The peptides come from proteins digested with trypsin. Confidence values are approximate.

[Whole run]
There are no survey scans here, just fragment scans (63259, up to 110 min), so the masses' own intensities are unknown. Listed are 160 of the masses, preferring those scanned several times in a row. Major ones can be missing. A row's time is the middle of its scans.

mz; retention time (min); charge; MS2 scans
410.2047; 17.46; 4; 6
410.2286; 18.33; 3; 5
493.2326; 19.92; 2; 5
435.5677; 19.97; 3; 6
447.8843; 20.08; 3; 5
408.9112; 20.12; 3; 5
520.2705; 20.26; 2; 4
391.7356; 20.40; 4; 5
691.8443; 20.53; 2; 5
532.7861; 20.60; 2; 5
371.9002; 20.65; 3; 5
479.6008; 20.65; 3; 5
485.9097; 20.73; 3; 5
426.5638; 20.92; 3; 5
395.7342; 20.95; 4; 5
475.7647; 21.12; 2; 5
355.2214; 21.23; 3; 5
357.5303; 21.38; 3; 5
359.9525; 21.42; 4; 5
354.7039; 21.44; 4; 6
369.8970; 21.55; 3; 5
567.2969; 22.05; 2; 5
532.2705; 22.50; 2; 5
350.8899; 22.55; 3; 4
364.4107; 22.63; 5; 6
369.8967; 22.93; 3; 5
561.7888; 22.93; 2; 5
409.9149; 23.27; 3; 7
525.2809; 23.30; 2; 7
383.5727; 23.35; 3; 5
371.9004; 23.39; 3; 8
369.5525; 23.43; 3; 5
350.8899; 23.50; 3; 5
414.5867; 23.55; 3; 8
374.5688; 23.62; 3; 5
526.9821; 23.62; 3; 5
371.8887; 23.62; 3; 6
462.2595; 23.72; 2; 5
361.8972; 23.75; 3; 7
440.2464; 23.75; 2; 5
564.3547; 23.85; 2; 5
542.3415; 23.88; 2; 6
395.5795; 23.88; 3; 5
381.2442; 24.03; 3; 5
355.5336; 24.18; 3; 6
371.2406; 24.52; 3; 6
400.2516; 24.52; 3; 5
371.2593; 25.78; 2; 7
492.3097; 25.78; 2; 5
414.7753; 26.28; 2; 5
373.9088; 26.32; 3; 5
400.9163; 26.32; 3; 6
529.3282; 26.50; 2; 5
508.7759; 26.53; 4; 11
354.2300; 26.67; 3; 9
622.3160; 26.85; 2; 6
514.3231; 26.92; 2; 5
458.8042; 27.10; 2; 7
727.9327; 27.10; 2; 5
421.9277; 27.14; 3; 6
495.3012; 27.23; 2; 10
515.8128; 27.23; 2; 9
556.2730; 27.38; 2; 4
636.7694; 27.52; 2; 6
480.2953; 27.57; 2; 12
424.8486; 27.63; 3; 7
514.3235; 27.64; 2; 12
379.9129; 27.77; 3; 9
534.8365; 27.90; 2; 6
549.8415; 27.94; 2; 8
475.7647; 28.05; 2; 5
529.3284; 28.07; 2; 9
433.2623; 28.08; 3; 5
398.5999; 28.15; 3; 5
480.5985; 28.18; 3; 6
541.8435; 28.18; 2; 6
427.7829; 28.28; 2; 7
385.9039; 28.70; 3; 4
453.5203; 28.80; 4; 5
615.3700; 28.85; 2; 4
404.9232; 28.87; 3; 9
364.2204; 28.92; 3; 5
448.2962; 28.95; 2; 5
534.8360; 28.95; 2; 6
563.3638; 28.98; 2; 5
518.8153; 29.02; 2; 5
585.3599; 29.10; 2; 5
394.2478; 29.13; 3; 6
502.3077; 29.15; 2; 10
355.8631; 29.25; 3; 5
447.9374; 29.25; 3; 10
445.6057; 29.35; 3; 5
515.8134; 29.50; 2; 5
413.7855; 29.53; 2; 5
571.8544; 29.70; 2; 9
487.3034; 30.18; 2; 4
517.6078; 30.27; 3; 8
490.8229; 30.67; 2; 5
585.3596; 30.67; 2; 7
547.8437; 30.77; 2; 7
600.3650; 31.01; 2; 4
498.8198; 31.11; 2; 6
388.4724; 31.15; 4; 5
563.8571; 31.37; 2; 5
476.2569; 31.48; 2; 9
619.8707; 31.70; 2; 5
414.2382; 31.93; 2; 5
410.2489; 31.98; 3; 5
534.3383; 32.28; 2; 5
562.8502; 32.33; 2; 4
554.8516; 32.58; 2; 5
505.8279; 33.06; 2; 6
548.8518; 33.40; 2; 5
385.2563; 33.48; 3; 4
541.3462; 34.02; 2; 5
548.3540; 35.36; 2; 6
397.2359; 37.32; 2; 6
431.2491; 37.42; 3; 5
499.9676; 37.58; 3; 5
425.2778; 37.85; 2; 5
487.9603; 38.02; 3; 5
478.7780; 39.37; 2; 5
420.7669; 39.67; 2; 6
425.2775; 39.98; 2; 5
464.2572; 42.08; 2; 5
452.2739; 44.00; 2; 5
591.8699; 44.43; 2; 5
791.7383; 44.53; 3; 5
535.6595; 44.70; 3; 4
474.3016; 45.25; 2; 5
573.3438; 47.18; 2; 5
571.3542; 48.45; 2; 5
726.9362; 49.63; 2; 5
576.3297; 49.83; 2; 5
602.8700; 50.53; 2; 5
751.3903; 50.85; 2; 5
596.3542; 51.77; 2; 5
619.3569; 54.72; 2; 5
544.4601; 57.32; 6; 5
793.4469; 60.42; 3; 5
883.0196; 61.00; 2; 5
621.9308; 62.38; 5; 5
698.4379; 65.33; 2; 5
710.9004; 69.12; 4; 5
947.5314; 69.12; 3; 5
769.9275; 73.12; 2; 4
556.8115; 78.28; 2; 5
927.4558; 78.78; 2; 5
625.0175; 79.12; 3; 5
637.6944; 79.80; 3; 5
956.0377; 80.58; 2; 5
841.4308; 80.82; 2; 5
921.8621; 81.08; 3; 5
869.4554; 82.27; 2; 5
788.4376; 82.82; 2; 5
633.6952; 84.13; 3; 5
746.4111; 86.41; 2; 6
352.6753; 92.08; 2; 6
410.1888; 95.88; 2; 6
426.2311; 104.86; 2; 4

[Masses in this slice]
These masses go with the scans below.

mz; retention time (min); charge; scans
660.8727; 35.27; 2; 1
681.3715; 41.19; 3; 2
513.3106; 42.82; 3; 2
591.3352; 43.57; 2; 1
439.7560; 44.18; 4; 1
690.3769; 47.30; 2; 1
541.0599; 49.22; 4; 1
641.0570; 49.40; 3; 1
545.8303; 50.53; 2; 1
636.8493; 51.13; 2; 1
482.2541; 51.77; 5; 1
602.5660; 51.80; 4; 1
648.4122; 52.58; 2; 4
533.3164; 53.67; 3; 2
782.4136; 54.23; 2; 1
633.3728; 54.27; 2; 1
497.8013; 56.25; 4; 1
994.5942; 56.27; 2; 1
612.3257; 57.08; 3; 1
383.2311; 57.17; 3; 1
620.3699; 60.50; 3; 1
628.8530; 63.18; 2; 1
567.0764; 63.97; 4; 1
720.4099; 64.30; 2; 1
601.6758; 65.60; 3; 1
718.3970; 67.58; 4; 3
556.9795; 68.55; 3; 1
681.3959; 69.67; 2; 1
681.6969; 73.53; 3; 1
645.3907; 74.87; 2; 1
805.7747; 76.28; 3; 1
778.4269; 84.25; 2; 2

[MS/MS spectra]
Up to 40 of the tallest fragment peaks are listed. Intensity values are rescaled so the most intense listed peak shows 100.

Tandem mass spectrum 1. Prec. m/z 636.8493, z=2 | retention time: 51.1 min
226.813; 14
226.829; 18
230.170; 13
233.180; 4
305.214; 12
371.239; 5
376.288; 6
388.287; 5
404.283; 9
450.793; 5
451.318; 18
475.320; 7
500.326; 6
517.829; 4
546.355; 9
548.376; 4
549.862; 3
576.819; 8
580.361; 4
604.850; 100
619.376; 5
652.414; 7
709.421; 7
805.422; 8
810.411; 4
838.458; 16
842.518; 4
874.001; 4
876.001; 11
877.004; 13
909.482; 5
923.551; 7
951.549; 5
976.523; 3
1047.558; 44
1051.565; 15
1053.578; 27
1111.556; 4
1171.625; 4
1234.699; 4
Identified fragments: b1 (404.283); b2 (475.320); b3 (546.355); b4 (709.421); b5 (838.458); b6 (951.549); y3-CH4SO (371.239); y7-CH4SO (805.422); a1 (376.288); a6 (923.551); p-CH4SO 2+ (604.850); intact tag (305.214)
What it could be:
#1 (tmtpro)-VAAYEIM(ox)R (prob. 0.90)

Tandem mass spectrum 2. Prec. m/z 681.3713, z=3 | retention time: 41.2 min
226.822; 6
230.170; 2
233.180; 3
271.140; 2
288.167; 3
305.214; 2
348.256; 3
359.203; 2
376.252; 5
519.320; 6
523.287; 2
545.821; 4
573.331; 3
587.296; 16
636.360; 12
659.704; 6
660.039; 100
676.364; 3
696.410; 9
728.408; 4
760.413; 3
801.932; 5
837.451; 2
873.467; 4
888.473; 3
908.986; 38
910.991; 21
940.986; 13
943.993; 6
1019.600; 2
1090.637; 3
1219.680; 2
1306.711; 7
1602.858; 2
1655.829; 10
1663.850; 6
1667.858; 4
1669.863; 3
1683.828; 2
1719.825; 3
Identified fragments: y5 (587.296); y6 (1019.600); y7 (1090.637); y7 2+ (545.821); y8 (1219.680); y9 (1306.711); y11 2+ (760.413); b1 (376.252); b2 (523.287); b8 2+ (728.408); y12-CH4SO (1602.858); b3-CH4SO (573.331); b6-CH4SO (888.473); a1 (348.256); p-CH4SO 3+ (660.039); intact tag (305.214)
What it could be:
#1 (tmtpro)-AM(ox)NVSEAK(tmtpro)PM(ox)APR (prob. 0.55)
#2 (tmtpro)-AM(ox)NVSEAK(tmtpro)PMAP(ox)R (prob. 0.45)
These differ only in where the modification sits.

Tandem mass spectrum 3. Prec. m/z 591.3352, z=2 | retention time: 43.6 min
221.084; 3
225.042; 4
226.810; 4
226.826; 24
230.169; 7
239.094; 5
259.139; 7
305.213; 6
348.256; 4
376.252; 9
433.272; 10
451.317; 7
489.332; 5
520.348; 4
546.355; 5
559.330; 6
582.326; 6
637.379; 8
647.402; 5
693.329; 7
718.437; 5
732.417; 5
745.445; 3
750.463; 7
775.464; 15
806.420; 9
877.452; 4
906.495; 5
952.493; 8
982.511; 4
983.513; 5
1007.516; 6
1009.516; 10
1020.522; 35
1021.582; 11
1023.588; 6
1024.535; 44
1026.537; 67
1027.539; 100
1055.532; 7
Identified fragments: y7 (693.329); y8 (806.420); b1 (376.252); b2 (489.332); b4 (647.402); b5 (718.437); b6 (775.464); b7 (906.495); y2-NH3 (259.139); a1 (348.256); p-H2O 2+ (582.326); intact tag (305.213)
What it could be:
#1 (tmtpro)-AITGAGMTR (prob. 0.99)

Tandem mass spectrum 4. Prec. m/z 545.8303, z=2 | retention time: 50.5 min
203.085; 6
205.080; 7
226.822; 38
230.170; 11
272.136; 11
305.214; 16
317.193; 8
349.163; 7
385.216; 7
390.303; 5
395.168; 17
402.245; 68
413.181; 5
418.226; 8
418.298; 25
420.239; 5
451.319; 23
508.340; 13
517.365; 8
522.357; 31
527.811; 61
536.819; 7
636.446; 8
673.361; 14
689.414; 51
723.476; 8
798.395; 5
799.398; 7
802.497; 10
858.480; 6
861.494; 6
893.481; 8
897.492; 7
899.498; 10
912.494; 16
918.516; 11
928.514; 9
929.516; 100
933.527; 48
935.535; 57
Identified fragments: y3 (402.245); y6 (673.361); b1 (418.298); b2 (517.365); b4 (689.414); b5 (802.497); y2-NH3 (272.136); y3-NH3 (385.216); a1 (390.303); p-H2O 2+ (536.819); intact tag (305.214)
What it could be:
#1 (tmtpro)-IVGDINR (prob. 0.80)

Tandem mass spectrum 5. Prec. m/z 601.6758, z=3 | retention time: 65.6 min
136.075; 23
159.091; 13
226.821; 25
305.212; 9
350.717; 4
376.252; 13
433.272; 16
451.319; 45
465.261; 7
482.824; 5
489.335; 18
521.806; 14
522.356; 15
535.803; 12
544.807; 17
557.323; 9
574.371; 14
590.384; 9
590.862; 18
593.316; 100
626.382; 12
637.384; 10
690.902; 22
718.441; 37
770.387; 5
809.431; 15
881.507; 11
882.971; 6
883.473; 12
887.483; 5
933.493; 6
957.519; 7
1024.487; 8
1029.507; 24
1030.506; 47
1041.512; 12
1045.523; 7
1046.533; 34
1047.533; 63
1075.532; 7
Identified fragments: y1 (451.319); y2 (522.356); y3 (637.384); y5 (809.431); b1 (376.252); b2 (489.335); b3 (590.384); b4 (718.441); b5 (881.507); imm Y (136.075); intact tag (305.212)
What it could be:
#1 (tmtpro)-AITQYIGDN(deam)AK(tmtpro) (prob. 0.99)

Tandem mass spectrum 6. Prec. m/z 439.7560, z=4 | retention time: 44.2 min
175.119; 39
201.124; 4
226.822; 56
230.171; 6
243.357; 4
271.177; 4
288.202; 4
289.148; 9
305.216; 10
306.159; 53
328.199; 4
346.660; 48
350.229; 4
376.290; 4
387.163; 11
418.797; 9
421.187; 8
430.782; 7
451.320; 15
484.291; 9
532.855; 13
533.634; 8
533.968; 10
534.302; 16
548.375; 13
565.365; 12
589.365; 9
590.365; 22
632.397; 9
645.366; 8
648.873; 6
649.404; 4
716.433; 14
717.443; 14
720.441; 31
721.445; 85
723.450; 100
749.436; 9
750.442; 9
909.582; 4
Identified fragments: y1 (175.119); y2 (306.159); y3 (421.187); y4 2+ (289.148); y5 2+ (346.660); b2 2+ (418.797); b4 2+ (532.855); b5 2+ (590.365); b7 3+ (484.291); a1 (376.290); DDR internal (387.163); intact tag (305.216)
What it could be:
#1 (tmtpro)-VK(tmtpro)IDDRDMR (prob. 0.99)

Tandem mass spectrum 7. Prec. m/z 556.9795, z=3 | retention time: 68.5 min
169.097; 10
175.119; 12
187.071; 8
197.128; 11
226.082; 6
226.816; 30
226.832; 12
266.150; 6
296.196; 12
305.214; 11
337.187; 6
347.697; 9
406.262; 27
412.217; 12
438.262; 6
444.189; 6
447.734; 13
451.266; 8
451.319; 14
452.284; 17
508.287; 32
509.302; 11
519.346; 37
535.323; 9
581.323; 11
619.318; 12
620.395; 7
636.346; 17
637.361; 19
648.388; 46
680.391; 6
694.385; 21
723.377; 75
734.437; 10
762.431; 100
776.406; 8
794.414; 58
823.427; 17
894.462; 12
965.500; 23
Identified fragments: y1 (175.119); y3 (451.266); y4 (508.287); y5 (636.346); y6 (723.377); y7 (794.414); b1 (406.262); b2 (519.346); b3 (648.388); b4 (762.431); y5-NH3 (619.318); y7-H2O (776.406); a3 (620.395); a4 (734.437); intact tag (305.214)
What it could be:
#1 (tmtpro)-TLENLASQGYIR (prob. 0.99)

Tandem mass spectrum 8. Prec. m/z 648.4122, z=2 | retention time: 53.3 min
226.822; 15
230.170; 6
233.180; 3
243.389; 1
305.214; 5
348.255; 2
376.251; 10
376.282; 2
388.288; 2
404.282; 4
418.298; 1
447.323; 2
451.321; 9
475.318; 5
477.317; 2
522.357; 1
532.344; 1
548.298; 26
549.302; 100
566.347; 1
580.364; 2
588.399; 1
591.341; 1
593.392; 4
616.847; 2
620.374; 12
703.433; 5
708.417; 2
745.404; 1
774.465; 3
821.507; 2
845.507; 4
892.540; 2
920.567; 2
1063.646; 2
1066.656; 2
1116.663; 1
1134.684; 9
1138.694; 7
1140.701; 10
Identified fragments: y1 (451.321); y2 (522.357); y3 (593.392); y4 (708.417); y5 (821.507); y6 (920.567); b1 (376.251); b2 (475.318); b3 (588.399); b4 (703.433); b5 (774.465); b6 (845.507); a1 (348.255); a2 (447.323); intact tag (305.214)
What it could be:
#1 (tmtpro)-AVIDAAK(tmtpro) (prob. 0.99)

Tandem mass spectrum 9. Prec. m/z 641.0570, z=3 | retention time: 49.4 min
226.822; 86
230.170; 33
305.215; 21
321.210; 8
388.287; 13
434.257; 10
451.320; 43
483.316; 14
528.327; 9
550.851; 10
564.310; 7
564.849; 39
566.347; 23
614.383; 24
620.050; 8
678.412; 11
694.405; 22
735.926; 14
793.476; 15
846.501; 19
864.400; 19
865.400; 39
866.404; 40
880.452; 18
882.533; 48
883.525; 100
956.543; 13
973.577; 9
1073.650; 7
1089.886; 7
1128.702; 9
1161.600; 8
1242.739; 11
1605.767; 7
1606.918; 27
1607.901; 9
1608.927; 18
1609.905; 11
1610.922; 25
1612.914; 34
Identified fragments: y1 (451.320); y2 (566.347); y3 (694.405); y4 (793.476); y5 (956.543); b1 (434.257); b3 2+ (483.316); b4 2+ (564.849); b5 2+ (614.383); b6 2+ (678.412); b7 2+ (735.926); intact tag (305.215)
What it could be:
#1 (tmtpro)-EK(tmtpro)VYVQDK(tmtpro) (prob. 0.99)

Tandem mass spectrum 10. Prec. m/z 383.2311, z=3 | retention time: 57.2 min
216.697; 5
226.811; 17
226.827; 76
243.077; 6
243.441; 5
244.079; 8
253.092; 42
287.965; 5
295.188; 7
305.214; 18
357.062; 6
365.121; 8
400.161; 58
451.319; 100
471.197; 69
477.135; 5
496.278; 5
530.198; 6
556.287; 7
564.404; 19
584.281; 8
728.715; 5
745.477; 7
Identified fragments: y1 (451.319); y2 (564.404); b2 (253.092); b3 (400.161); b4 (471.197); b5 (584.281); a5 (556.287); intact tag (305.214)
What it could be:
#1 DHFAILK(tmtpro) (prob. 0.99)

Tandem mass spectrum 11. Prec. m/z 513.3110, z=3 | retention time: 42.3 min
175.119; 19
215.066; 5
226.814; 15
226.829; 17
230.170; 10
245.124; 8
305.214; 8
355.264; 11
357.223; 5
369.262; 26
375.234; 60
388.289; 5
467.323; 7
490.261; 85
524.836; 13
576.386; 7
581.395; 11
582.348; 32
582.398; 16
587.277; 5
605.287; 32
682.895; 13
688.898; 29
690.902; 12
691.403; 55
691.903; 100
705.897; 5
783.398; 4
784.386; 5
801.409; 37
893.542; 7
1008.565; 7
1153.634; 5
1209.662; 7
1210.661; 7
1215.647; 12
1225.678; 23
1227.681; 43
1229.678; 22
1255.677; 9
Identified fragments: y1 (175.119); y3 (375.234); y4 (490.261); y5 (605.287); y7 (801.409); b1 2+ (369.262); b3 2+ (467.323); b4 2+ (524.836); b5 2+ (582.348); y2-NH3 (245.124); y3-H2O (357.223); y5-H2O (587.277); y7-H2O (783.398); y7-NH3 (784.386); intact tag (305.214)
What it could be:
#1 (tmtpro)-K(tmtpro)PVN(deam)DLSR (prob. 0.99)

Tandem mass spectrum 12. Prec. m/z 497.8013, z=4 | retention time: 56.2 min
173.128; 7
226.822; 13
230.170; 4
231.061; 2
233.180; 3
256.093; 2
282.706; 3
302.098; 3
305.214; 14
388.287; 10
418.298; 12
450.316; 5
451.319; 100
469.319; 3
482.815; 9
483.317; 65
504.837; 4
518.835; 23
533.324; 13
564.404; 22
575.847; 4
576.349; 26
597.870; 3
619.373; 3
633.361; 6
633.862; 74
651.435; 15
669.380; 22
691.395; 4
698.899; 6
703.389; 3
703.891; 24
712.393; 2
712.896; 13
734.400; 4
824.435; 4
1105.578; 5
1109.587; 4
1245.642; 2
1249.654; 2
Identified fragments: y1 (451.319); y2 (564.404); y2 2+ (282.706); y3 (651.435); b1 (418.298); b2 (533.324); b3 2+ (483.317); b4 2+ (518.835); b5 2+ (576.349); b6 2+ (633.862); b7 2+ (669.380); b8 2+ (712.896); b8-H2O 2+ (703.891); DD internal (231.061); ADD internal (302.098); DK(tmtpro)A internal (619.373); DK(tmtpro)AD internal (734.400); intact tag (305.214)
What it could be:
#1 (tmtpro)-LDK(tmtpro)ADDASLK(tmtpro) (prob. 0.99)

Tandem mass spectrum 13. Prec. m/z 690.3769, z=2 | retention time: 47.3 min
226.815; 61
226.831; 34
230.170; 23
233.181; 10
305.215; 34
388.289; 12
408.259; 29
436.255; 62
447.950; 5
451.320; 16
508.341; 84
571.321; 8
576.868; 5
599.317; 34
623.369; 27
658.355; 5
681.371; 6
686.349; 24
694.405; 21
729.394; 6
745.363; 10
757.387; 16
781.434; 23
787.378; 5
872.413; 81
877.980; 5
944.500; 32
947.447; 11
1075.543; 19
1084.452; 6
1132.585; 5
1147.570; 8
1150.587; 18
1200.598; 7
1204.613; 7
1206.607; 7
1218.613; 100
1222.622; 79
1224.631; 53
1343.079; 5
Identified fragments: y1 (451.320); y2 (508.341); y3 (623.369); y4 (694.405); y5 (781.434); y6 (944.500); b1 (436.255); b2 (599.317); b3 (686.349); b4 (757.387); b5 (872.413); a1 (408.259); a2 (571.321); a3 (658.355); a4 (729.394); p-H2O 2+ (681.371); intact tag (305.215)
What it could be:
#1 (tmtpro)-MYSADGK(tmtpro) (prob. 0.99)

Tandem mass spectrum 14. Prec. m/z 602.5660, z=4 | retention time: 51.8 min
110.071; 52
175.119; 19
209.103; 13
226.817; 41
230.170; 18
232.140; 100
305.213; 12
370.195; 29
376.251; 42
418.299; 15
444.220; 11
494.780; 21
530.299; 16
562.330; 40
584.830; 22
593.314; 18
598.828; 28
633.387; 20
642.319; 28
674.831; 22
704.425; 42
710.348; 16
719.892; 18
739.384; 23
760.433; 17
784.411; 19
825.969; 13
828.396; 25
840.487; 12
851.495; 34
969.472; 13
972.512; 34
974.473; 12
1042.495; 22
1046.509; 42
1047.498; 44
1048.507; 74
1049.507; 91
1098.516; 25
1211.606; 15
Identified fragments: y1 (175.119); y6 (739.384); y6 2+ (370.195); y8 (969.472); y9 (1098.516); y10 (1211.606); y11 2+ (674.831); y12 2+ (710.348); b1 (418.299); b3 (633.387); b4 (704.425); b5 (851.495); b6 2+ (494.780); b7 2+ (530.299); b8 2+ (598.828); b10 2+ (719.892); b11 2+ (784.411); imm H (110.071); intact tag (305.213)
What it could be:
#1 (tmtpro)-LSQAFHAHLEETHGQIER (prob. 0.99)
Apparently also in the isolation window: (tmtpro)-AWPTPDGR [z=2] - y2 (232.140); y4 (444.220); b2 (562.330); y6 (642.319); b4 (760.433); y7 (828.396); b6 (972.512)

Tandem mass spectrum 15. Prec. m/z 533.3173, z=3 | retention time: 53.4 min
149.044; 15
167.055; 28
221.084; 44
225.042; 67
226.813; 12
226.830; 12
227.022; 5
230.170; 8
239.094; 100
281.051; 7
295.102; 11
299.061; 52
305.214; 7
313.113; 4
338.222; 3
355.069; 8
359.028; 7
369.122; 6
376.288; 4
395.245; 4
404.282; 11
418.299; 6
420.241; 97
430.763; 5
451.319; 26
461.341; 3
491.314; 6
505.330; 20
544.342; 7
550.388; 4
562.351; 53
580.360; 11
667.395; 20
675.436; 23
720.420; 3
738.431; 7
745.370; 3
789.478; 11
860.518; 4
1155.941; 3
Identified fragments: y1 (451.319); y2 (580.360); y3 (667.395); y4 (738.431); b1 (404.282); b2 (491.314); b3 (562.351); b4 (675.436); b5 (789.478); b6 (860.518); y4-H2O (720.420); b3-H2O (544.342); a1 (376.288); intact tag (305.214)
What it could be:
#1 (tmtpro)-VSAINAASEK(tmtpro) (prob. 0.99)

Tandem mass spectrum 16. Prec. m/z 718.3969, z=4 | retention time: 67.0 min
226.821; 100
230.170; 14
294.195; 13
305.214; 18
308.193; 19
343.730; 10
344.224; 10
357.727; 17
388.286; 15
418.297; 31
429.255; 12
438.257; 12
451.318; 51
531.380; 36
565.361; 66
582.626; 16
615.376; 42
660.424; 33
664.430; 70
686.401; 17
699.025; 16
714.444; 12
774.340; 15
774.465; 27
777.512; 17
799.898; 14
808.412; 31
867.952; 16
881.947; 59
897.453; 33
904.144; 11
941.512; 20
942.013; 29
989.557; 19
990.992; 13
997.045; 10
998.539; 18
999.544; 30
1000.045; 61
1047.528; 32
Identified fragments: y1 (451.318); y2 (565.361); y3 (664.430); y4 (777.512); y13 2+ (941.512); b1 (418.297); b2 (531.380); b3 (660.424); b4 (774.465); b6 (989.557); b11 2+ (808.412); b12 2+ (881.947); b15 2+ (1047.528); b11-NH3 2+ (799.898); PDEERF internal (774.340); intact tag (305.214); y13 2+ 13C (942.013)
What it could be:
#1 (tmtpro)-LLENTNPDEERFPPHIVNK(tmtpro) (prob. 0.99)

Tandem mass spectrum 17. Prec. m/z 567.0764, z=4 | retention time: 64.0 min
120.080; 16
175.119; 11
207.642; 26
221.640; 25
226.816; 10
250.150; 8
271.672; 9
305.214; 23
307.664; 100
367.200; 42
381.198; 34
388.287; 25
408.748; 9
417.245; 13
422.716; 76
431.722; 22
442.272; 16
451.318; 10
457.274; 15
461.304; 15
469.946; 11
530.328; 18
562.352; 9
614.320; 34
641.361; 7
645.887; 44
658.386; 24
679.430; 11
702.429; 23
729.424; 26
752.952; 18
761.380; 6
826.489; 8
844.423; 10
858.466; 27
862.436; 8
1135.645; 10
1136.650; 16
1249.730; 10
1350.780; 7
Identified fragments: y1 (175.119); y3 (417.245); y4 (530.328); y5 (658.386); y6 (729.424); y7 (858.466); y8 2+ (645.887); y9 2+ (702.429); y10 2+ (752.952); y11 2+ (826.489); b1 (442.272); b1 2+ (221.640); b2 2+ (250.150); b3 (614.320); b3 2+ (307.664); b4 2+ (381.198); b5 (862.436); b5 2+ (431.722); b7 3+ (469.946); y5-NH3 (641.361); b5-H2O (844.423); b5-H2O 2+ (422.716); K(tmtpro)E internal (562.352); imm F (120.080); intact tag (305.214)
What it could be:
#1 (tmtpro)-HGDFTIK(tmtpro)EAQLLER (prob. 0.99)

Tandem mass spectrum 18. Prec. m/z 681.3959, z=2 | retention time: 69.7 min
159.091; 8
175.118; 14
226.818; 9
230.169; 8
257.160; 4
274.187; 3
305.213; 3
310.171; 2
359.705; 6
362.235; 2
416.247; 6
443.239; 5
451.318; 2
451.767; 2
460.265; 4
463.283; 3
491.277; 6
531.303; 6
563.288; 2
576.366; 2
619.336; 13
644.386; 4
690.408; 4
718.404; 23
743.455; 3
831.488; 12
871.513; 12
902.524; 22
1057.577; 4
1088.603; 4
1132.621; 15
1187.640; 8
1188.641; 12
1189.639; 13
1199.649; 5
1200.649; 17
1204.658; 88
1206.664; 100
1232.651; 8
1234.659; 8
Identified fragments: y1 (175.118); y2 (274.187); y3 (460.265); y4 (531.303); y5 (644.386); y6 (743.455); y7 (871.513); b1 (362.235); b2 (491.277); b3 (619.336); b4 (718.404); b5 (831.488); b6 (902.524); b7 (1088.603); y2-NH3 (257.160); y3-NH3 (443.239); a2 (463.283); a4 (690.408); imm W (159.091); intact tag (305.213)
What it could be:
#1 (tmtpro)-GEQVIAWVR (prob. 0.99)

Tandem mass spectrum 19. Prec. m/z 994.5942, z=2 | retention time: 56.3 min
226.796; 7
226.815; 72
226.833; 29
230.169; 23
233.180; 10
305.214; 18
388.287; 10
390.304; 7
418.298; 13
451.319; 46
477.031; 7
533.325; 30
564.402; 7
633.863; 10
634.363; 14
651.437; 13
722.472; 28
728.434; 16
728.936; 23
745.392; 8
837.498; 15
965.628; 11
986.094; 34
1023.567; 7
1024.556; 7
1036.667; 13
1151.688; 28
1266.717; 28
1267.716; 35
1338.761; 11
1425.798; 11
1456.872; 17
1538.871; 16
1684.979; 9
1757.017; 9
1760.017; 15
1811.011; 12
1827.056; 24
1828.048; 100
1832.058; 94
Same neutral mass as scan 12, at another charge and at about the same time. Recurring here: that scan's b1, b2, b6 2+, y1, y2 and y3.
Identified fragments: y1 (451.319); y2 (564.402); y3 (651.437); y4 (722.472); y5 (837.498); y7 (1023.567); y8 2+ (728.434); b1 (418.298); b2 (533.325); b3 (965.628); b4 (1036.667); b5 (1151.688); b6 (1266.717); b6 2+ (633.863); a1 (390.304); intact tag (305.214); b6 2+ 13C (634.363); y8 2+ 13C (728.936); b6 13C (1267.716)
What it could be:
#1 (tmtpro)-LDK(tmtpro)ADDASLK(tmtpro) (prob. 0.99)

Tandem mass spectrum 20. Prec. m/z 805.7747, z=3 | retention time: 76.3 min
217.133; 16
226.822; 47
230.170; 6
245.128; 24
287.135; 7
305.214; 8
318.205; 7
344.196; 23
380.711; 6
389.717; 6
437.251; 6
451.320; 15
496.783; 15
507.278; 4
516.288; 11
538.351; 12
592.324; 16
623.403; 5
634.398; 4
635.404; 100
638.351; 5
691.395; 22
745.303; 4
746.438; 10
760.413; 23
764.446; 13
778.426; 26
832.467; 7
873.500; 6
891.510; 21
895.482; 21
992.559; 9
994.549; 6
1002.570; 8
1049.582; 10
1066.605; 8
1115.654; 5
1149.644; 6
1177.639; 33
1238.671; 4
Identified fragments: y1 (451.320); y2 (538.351); y3 (635.404); y3 2+ (318.205); y4 (764.446); y5 (895.482); y6 (994.549); y8 (1238.671); b3 (592.324); b4 (691.395); b5 (778.426); b6 (891.510); b7 (992.559); b8 (1049.582); b9 (1177.639); y4-H2O (746.438); b5-H2O (760.413); b6-H2O (873.500); a9 (1149.644); PF-CO internal (217.133); PF internal (245.128); TGQ internal (287.135); PFV internal (344.196); intact tag (305.214)
What it could be:
#1 (tmtpro)-TGEVSLTGQPFVMEPSK(tmtpro) (prob. 0.99)

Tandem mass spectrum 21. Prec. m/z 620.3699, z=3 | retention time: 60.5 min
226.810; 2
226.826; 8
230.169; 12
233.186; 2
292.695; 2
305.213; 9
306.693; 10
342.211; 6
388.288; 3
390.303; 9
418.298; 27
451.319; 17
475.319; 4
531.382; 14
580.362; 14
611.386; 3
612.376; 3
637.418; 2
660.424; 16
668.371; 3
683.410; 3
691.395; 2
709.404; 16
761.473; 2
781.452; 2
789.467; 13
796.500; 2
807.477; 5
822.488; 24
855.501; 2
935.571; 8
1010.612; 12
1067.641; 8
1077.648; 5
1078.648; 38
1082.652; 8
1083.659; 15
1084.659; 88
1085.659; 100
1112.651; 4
Identified fragments: y1 (451.319); y3 (637.418); b2 (475.319); b3 (612.376); b3 2+ (306.693); b4 (683.410); b4 2+ (342.211); b5 (796.500); intact tag (305.213)
What it could be:
#1 (tmtpro)-GLHALPVDDSVK(tmtpro) (prob. 0.90)

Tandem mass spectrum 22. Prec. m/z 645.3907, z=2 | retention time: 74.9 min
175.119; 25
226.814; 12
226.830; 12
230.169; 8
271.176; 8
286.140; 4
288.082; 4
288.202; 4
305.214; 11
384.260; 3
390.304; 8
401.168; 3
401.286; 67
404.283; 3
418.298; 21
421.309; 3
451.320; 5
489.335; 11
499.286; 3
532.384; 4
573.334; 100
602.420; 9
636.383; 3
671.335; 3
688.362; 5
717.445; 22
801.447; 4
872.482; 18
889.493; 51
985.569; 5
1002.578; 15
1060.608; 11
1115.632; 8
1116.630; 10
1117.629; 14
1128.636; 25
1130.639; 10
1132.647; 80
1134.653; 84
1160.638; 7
Identified fragments: y1 (175.119); y2 (288.202); y3 (401.286); y5 (573.334); y6 (688.362); y7 (801.447); y8 (872.482); b1 (418.298); b2 (489.335); b3 (602.420); b4 (717.445); b6 (889.493); b7 (1002.578); y2-NH3 (271.176); y3-NH3 (384.260); y4-NH3 (499.286); y6-NH3 (671.335); a1 (390.304); p-H2O 2+ (636.383); LDG internal (286.140); DGD internal (288.082); LDGD internal (401.168); intact tag (305.214)
What it could be:
#1 (tmtpro)-LALDGDLIR (prob. 0.99)

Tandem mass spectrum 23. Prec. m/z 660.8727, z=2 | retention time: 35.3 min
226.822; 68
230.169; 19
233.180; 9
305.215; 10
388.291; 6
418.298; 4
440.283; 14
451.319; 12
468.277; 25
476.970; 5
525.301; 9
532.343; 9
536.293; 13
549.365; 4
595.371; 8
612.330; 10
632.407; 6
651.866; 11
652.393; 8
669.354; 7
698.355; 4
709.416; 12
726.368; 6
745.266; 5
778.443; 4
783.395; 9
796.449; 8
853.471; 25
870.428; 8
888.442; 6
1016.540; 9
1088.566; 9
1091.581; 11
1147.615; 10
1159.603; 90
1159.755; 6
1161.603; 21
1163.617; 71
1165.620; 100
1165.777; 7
Identified fragments: y1 (451.319); y3 (595.371); y4 (652.393); y5 (709.416); y6 (796.449); y7 (853.471); b1 (468.277); b2 (525.301); b3 (612.330); b4 (669.354); b5 (726.368); b6 (783.395); b7 (870.428); y6-H2O (778.443); a1 (440.283); p-H2O 2+ (651.866); intact tag (305.215)
What it could be:
#1 (tmtpro)-YGSGGGSK(tmtpro) (prob. 0.99)

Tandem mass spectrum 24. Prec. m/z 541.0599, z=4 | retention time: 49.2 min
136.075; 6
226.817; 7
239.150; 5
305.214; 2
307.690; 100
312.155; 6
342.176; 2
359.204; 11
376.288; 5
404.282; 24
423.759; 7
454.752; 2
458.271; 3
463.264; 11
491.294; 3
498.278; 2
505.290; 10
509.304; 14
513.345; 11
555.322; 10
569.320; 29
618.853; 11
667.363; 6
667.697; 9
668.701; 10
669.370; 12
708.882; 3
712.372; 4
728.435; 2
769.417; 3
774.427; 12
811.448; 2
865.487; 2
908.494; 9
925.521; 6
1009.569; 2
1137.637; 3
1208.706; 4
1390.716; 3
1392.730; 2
Identified fragments: y3 (359.204); y5 2+ (307.690); y8 (925.521); y8 2+ (463.264); y12 2+ (708.882); b6 2+ (423.759); b7 (1009.569); b7 2+ (505.290); b8 (1137.637); b8 2+ (569.320); b9 2+ (618.853); b12 2+ (774.427); y3-NH3 (342.176); y4-NH3 (498.278); y6-NH3 (712.372); y7-NH3 (811.448); y8-NH3 (908.494); y8-NH3 2+ (454.752); b5-NH3 (728.435); PVD internal (312.155); imm Y (136.075); intact tag (305.214)
What it could be:
#1 (tmtpro)-RVGGATYQVPVDVRPSR (prob. 0.90)

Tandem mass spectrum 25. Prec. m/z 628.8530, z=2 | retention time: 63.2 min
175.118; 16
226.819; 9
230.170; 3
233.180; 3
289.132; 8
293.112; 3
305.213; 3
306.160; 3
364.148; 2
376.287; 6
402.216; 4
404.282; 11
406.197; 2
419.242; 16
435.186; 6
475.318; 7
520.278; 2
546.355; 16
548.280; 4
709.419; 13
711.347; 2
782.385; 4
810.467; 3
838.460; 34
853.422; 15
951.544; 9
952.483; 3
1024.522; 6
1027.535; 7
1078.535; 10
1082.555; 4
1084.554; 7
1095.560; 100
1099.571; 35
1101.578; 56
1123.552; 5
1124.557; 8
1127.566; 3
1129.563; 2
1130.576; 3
Against scan 1, the neutral mass is about 15.99 Da lighter. Recurring here: scan 1's b1, b2, b3, b4, b5 and b6.
Identified fragments: y1 (175.118); y2 (306.160); y3 (419.242); y4 (548.280); y5 (711.347); y6 (782.385); y7 (853.422); b1 (404.282); b2 (475.318); b3 (546.355); b4 (709.419); b5 (838.460); b6 (951.544); y2-NH3 (289.132); y3-NH3 (402.216); a1 (376.287); a5 (810.467); AYE internal (364.148); YEI internal (406.197); AAYE internal (435.186); intact tag (305.213)
What it could be:
#1 (tmtpro)-VAAYEIMR (prob. 0.99)

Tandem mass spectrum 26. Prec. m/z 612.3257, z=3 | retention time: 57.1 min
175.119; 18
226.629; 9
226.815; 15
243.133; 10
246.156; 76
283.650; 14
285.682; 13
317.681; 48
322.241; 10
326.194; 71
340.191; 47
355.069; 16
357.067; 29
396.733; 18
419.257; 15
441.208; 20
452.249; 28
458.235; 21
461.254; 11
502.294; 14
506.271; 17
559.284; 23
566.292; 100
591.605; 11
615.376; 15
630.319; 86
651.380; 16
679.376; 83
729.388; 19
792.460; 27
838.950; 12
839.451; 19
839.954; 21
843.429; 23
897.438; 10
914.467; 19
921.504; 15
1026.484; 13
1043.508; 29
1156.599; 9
Identified fragments: y1 (175.119); y2 (246.156); y4 (458.235); y5 (559.284); y6 (630.319); y7 (729.388); y8 (843.429); y9 (914.467); y10 (1043.508); y11 (1156.599); b1 (452.249); b2 (566.292); b3 (679.376); b4 (792.460); b5 (921.504); y4-NH3 (441.208); y9-NH3 (897.438); y10-NH3 (1026.484); b2-CH4SO (502.294); b3-CH4SO (615.376); a3 (651.380); IE internal (243.133)
What it could be:
#1 (tmtpro)-M(ox)NIIEANVATPDAR (prob. 0.99)

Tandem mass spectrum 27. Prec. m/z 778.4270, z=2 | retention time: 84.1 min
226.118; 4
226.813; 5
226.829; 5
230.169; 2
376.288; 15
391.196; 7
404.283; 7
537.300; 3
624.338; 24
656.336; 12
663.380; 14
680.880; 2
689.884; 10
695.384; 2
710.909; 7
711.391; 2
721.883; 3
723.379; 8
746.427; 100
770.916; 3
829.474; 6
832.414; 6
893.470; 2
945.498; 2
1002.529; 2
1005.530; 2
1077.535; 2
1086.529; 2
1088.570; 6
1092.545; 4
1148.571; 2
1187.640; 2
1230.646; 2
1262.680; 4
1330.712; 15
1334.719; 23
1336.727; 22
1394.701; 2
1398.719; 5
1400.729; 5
Identified fragments: y5 (663.380); y8 (1005.530); b1 (404.283); b5 (893.470); b8 2+ (656.336); y9-CH4SO (1088.570); b5-CH4SO (829.474); a1 (376.288); p-CH4SO 2+ (746.427)
What it could be:
#1 (tmtpro)-VM(ox)NLDRFDLL (prob. 0.90)

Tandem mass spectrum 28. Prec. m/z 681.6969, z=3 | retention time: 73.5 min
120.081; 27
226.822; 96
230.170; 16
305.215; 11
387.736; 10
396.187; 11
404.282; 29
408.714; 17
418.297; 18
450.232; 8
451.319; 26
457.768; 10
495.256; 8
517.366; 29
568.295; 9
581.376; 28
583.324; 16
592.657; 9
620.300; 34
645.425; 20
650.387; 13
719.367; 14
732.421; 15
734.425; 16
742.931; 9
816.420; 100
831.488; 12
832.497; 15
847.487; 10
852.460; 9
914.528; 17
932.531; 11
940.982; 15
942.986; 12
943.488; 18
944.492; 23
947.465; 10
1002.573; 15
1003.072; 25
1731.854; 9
Identified fragments: none made
What it could be: none found

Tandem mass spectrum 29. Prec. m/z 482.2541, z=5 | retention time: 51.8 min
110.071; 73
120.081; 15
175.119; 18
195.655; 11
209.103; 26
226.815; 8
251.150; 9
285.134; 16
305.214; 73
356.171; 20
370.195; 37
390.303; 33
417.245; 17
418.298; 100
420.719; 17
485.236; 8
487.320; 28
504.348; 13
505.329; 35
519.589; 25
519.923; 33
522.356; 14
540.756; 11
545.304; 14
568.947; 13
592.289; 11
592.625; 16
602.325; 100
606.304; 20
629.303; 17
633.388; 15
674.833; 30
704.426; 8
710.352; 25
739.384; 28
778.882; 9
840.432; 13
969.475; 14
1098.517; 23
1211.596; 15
The same neutral mass as scan 14, at another charge and at about the same time. The peaks in common include that scan's y1, y6, y6 2+, y8, y9, y10, y11 2+ and y12 2+.
Identified fragments: y1 (175.119); y3 (417.245); y4 (545.304); y5 (602.325); y6 (739.384); y6 2+ (370.195); y7 (840.432); y7 2+ (420.719); y8 (969.475); y8 2+ (485.236); y9 (1098.517); y10 (1211.596); y10 2+ (606.304); y11 2+ (674.833); y12 2+ (710.352); y13 2+ (778.882); y13 3+ (519.589); y15 3+ (592.289); b1 (418.298); b2 (505.329); b3 (633.388); b4 (704.426); y9-H2O 2+ (540.756); b2-H2O (487.320); a1 (390.303); HA internal (209.103); HL internal (251.150); FH internal (285.134); AFH internal (356.171); imm H (110.071); imm F (120.081); intact tag (305.214); y13 3+ 13C (519.923); y15 3+ 13C (592.625)
What it could be:
#1 (tmtpro)-LSQAFHAHLEETHGQIER (prob. 0.99)

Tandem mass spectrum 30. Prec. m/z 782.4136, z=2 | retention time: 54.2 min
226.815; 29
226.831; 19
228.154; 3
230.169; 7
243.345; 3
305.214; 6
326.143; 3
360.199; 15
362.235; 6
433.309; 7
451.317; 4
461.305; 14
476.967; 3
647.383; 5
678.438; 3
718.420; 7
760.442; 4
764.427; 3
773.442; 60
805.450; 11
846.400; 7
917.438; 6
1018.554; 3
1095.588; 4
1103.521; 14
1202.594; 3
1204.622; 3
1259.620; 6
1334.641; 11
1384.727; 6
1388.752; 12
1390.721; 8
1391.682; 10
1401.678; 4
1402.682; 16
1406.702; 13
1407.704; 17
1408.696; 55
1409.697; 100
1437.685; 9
Identified fragments: y3 (360.199); y8 (846.400); y9 (917.438); y10 (1103.521); y11 (1202.594); b1 (362.235); b2 (461.305); b3 (647.383); b4 (718.420); b5 (805.450); b7 (1018.554); b9 (1204.622); a2 (433.309); intact tag (305.214)
What it could be:
#1 (tmtpro)-GVWASVNGEGQR (prob. 0.99)

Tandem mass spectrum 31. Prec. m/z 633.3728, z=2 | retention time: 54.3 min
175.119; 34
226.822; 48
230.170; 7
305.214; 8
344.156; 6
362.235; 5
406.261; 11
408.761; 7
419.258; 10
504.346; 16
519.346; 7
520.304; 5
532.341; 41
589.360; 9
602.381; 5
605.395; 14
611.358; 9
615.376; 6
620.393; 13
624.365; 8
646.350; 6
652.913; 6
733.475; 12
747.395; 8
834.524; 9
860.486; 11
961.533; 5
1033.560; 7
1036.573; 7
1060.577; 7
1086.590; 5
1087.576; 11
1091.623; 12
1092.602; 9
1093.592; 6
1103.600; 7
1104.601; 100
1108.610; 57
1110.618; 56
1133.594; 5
Identified fragments: y1 (175.119); y6 (646.350); y7 (747.395); y8 (860.486); b1 (406.261); b2 (519.346); b3 (620.393); b4 (733.475); b5 (834.524); b8 (1091.623); y3-NH3 (344.156); b3-H2O (602.381); p-H2O 2+ (624.365); intact tag (305.214)
What it could be:
#1 (tmtpro)-TLTLTAADR (prob. 0.99)

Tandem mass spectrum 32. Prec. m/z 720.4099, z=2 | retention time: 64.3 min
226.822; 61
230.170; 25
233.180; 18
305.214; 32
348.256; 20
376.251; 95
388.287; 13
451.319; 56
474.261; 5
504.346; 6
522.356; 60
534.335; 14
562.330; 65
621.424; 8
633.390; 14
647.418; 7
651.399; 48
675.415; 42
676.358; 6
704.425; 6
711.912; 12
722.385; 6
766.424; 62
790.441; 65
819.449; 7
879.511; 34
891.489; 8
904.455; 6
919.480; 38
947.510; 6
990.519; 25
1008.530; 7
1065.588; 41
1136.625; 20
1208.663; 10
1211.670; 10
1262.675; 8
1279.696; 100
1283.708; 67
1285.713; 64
Identified fragments: none made
What it could be: none found

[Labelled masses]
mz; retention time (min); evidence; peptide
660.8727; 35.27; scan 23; (tmtpro)-YGSGGGSK(tmtpro)
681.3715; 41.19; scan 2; (tmtpro)-AM(ox)NVSEAK(tmtpro)PM(ox)APR (site uncertain)
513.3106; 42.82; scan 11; (tmtpro)-K(tmtpro)PVN(deam)DLSR
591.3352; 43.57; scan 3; (tmtpro)-AITGAGMTR
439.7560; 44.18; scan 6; (tmtpro)-VK(tmtpro)IDDRDMR
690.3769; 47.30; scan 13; (tmtpro)-MYSADGK(tmtpro)
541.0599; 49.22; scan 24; (tmtpro)-RVGGATYQVPVDVRPSR
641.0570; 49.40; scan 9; (tmtpro)-EK(tmtpro)VYVQDK(tmtpro)
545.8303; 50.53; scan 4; (tmtpro)-IVGDINR (uncertain)
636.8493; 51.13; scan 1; (tmtpro)-VAAYEIM(ox)R
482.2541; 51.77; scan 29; (tmtpro)-LSQAFHAHLEETHGQIER
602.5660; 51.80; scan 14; (tmtpro)-LSQAFHAHLEETHGQIER
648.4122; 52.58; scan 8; (tmtpro)-AVIDAAK(tmtpro)
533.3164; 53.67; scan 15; (tmtpro)-VSAINAASEK(tmtpro)
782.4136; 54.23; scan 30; (tmtpro)-GVWASVNGEGQR
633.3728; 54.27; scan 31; (tmtpro)-TLTLTAADR
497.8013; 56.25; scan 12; (tmtpro)-LDK(tmtpro)ADDASLK(tmtpro)
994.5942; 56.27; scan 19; (tmtpro)-LDK(tmtpro)ADDASLK(tmtpro)
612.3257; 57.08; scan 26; (tmtpro)-M(ox)NIIEANVATPDAR
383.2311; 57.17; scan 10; DHFAILK(tmtpro)
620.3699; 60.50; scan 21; (tmtpro)-GLHALPVDDSVK(tmtpro)
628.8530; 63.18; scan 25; (tmtpro)-VAAYEIMR
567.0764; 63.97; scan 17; (tmtpro)-HGDFTIK(tmtpro)EAQLLER
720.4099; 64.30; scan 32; unlabelled
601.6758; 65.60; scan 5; (tmtpro)-AITQYIGDN(deam)AK(tmtpro)
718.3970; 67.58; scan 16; (tmtpro)-LLENTNPDEERFPPHIVNK(tmtpro)
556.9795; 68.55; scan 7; (tmtpro)-TLENLASQGYIR
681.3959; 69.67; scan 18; (tmtpro)-GEQVIAWVR
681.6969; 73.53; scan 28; unlabelled
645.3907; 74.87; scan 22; (tmtpro)-LALDGDLIR
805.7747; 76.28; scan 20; (tmtpro)-TGEVSLTGQPFVMEPSK(tmtpro)
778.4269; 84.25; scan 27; (tmtpro)-VM(ox)NLDRFDLL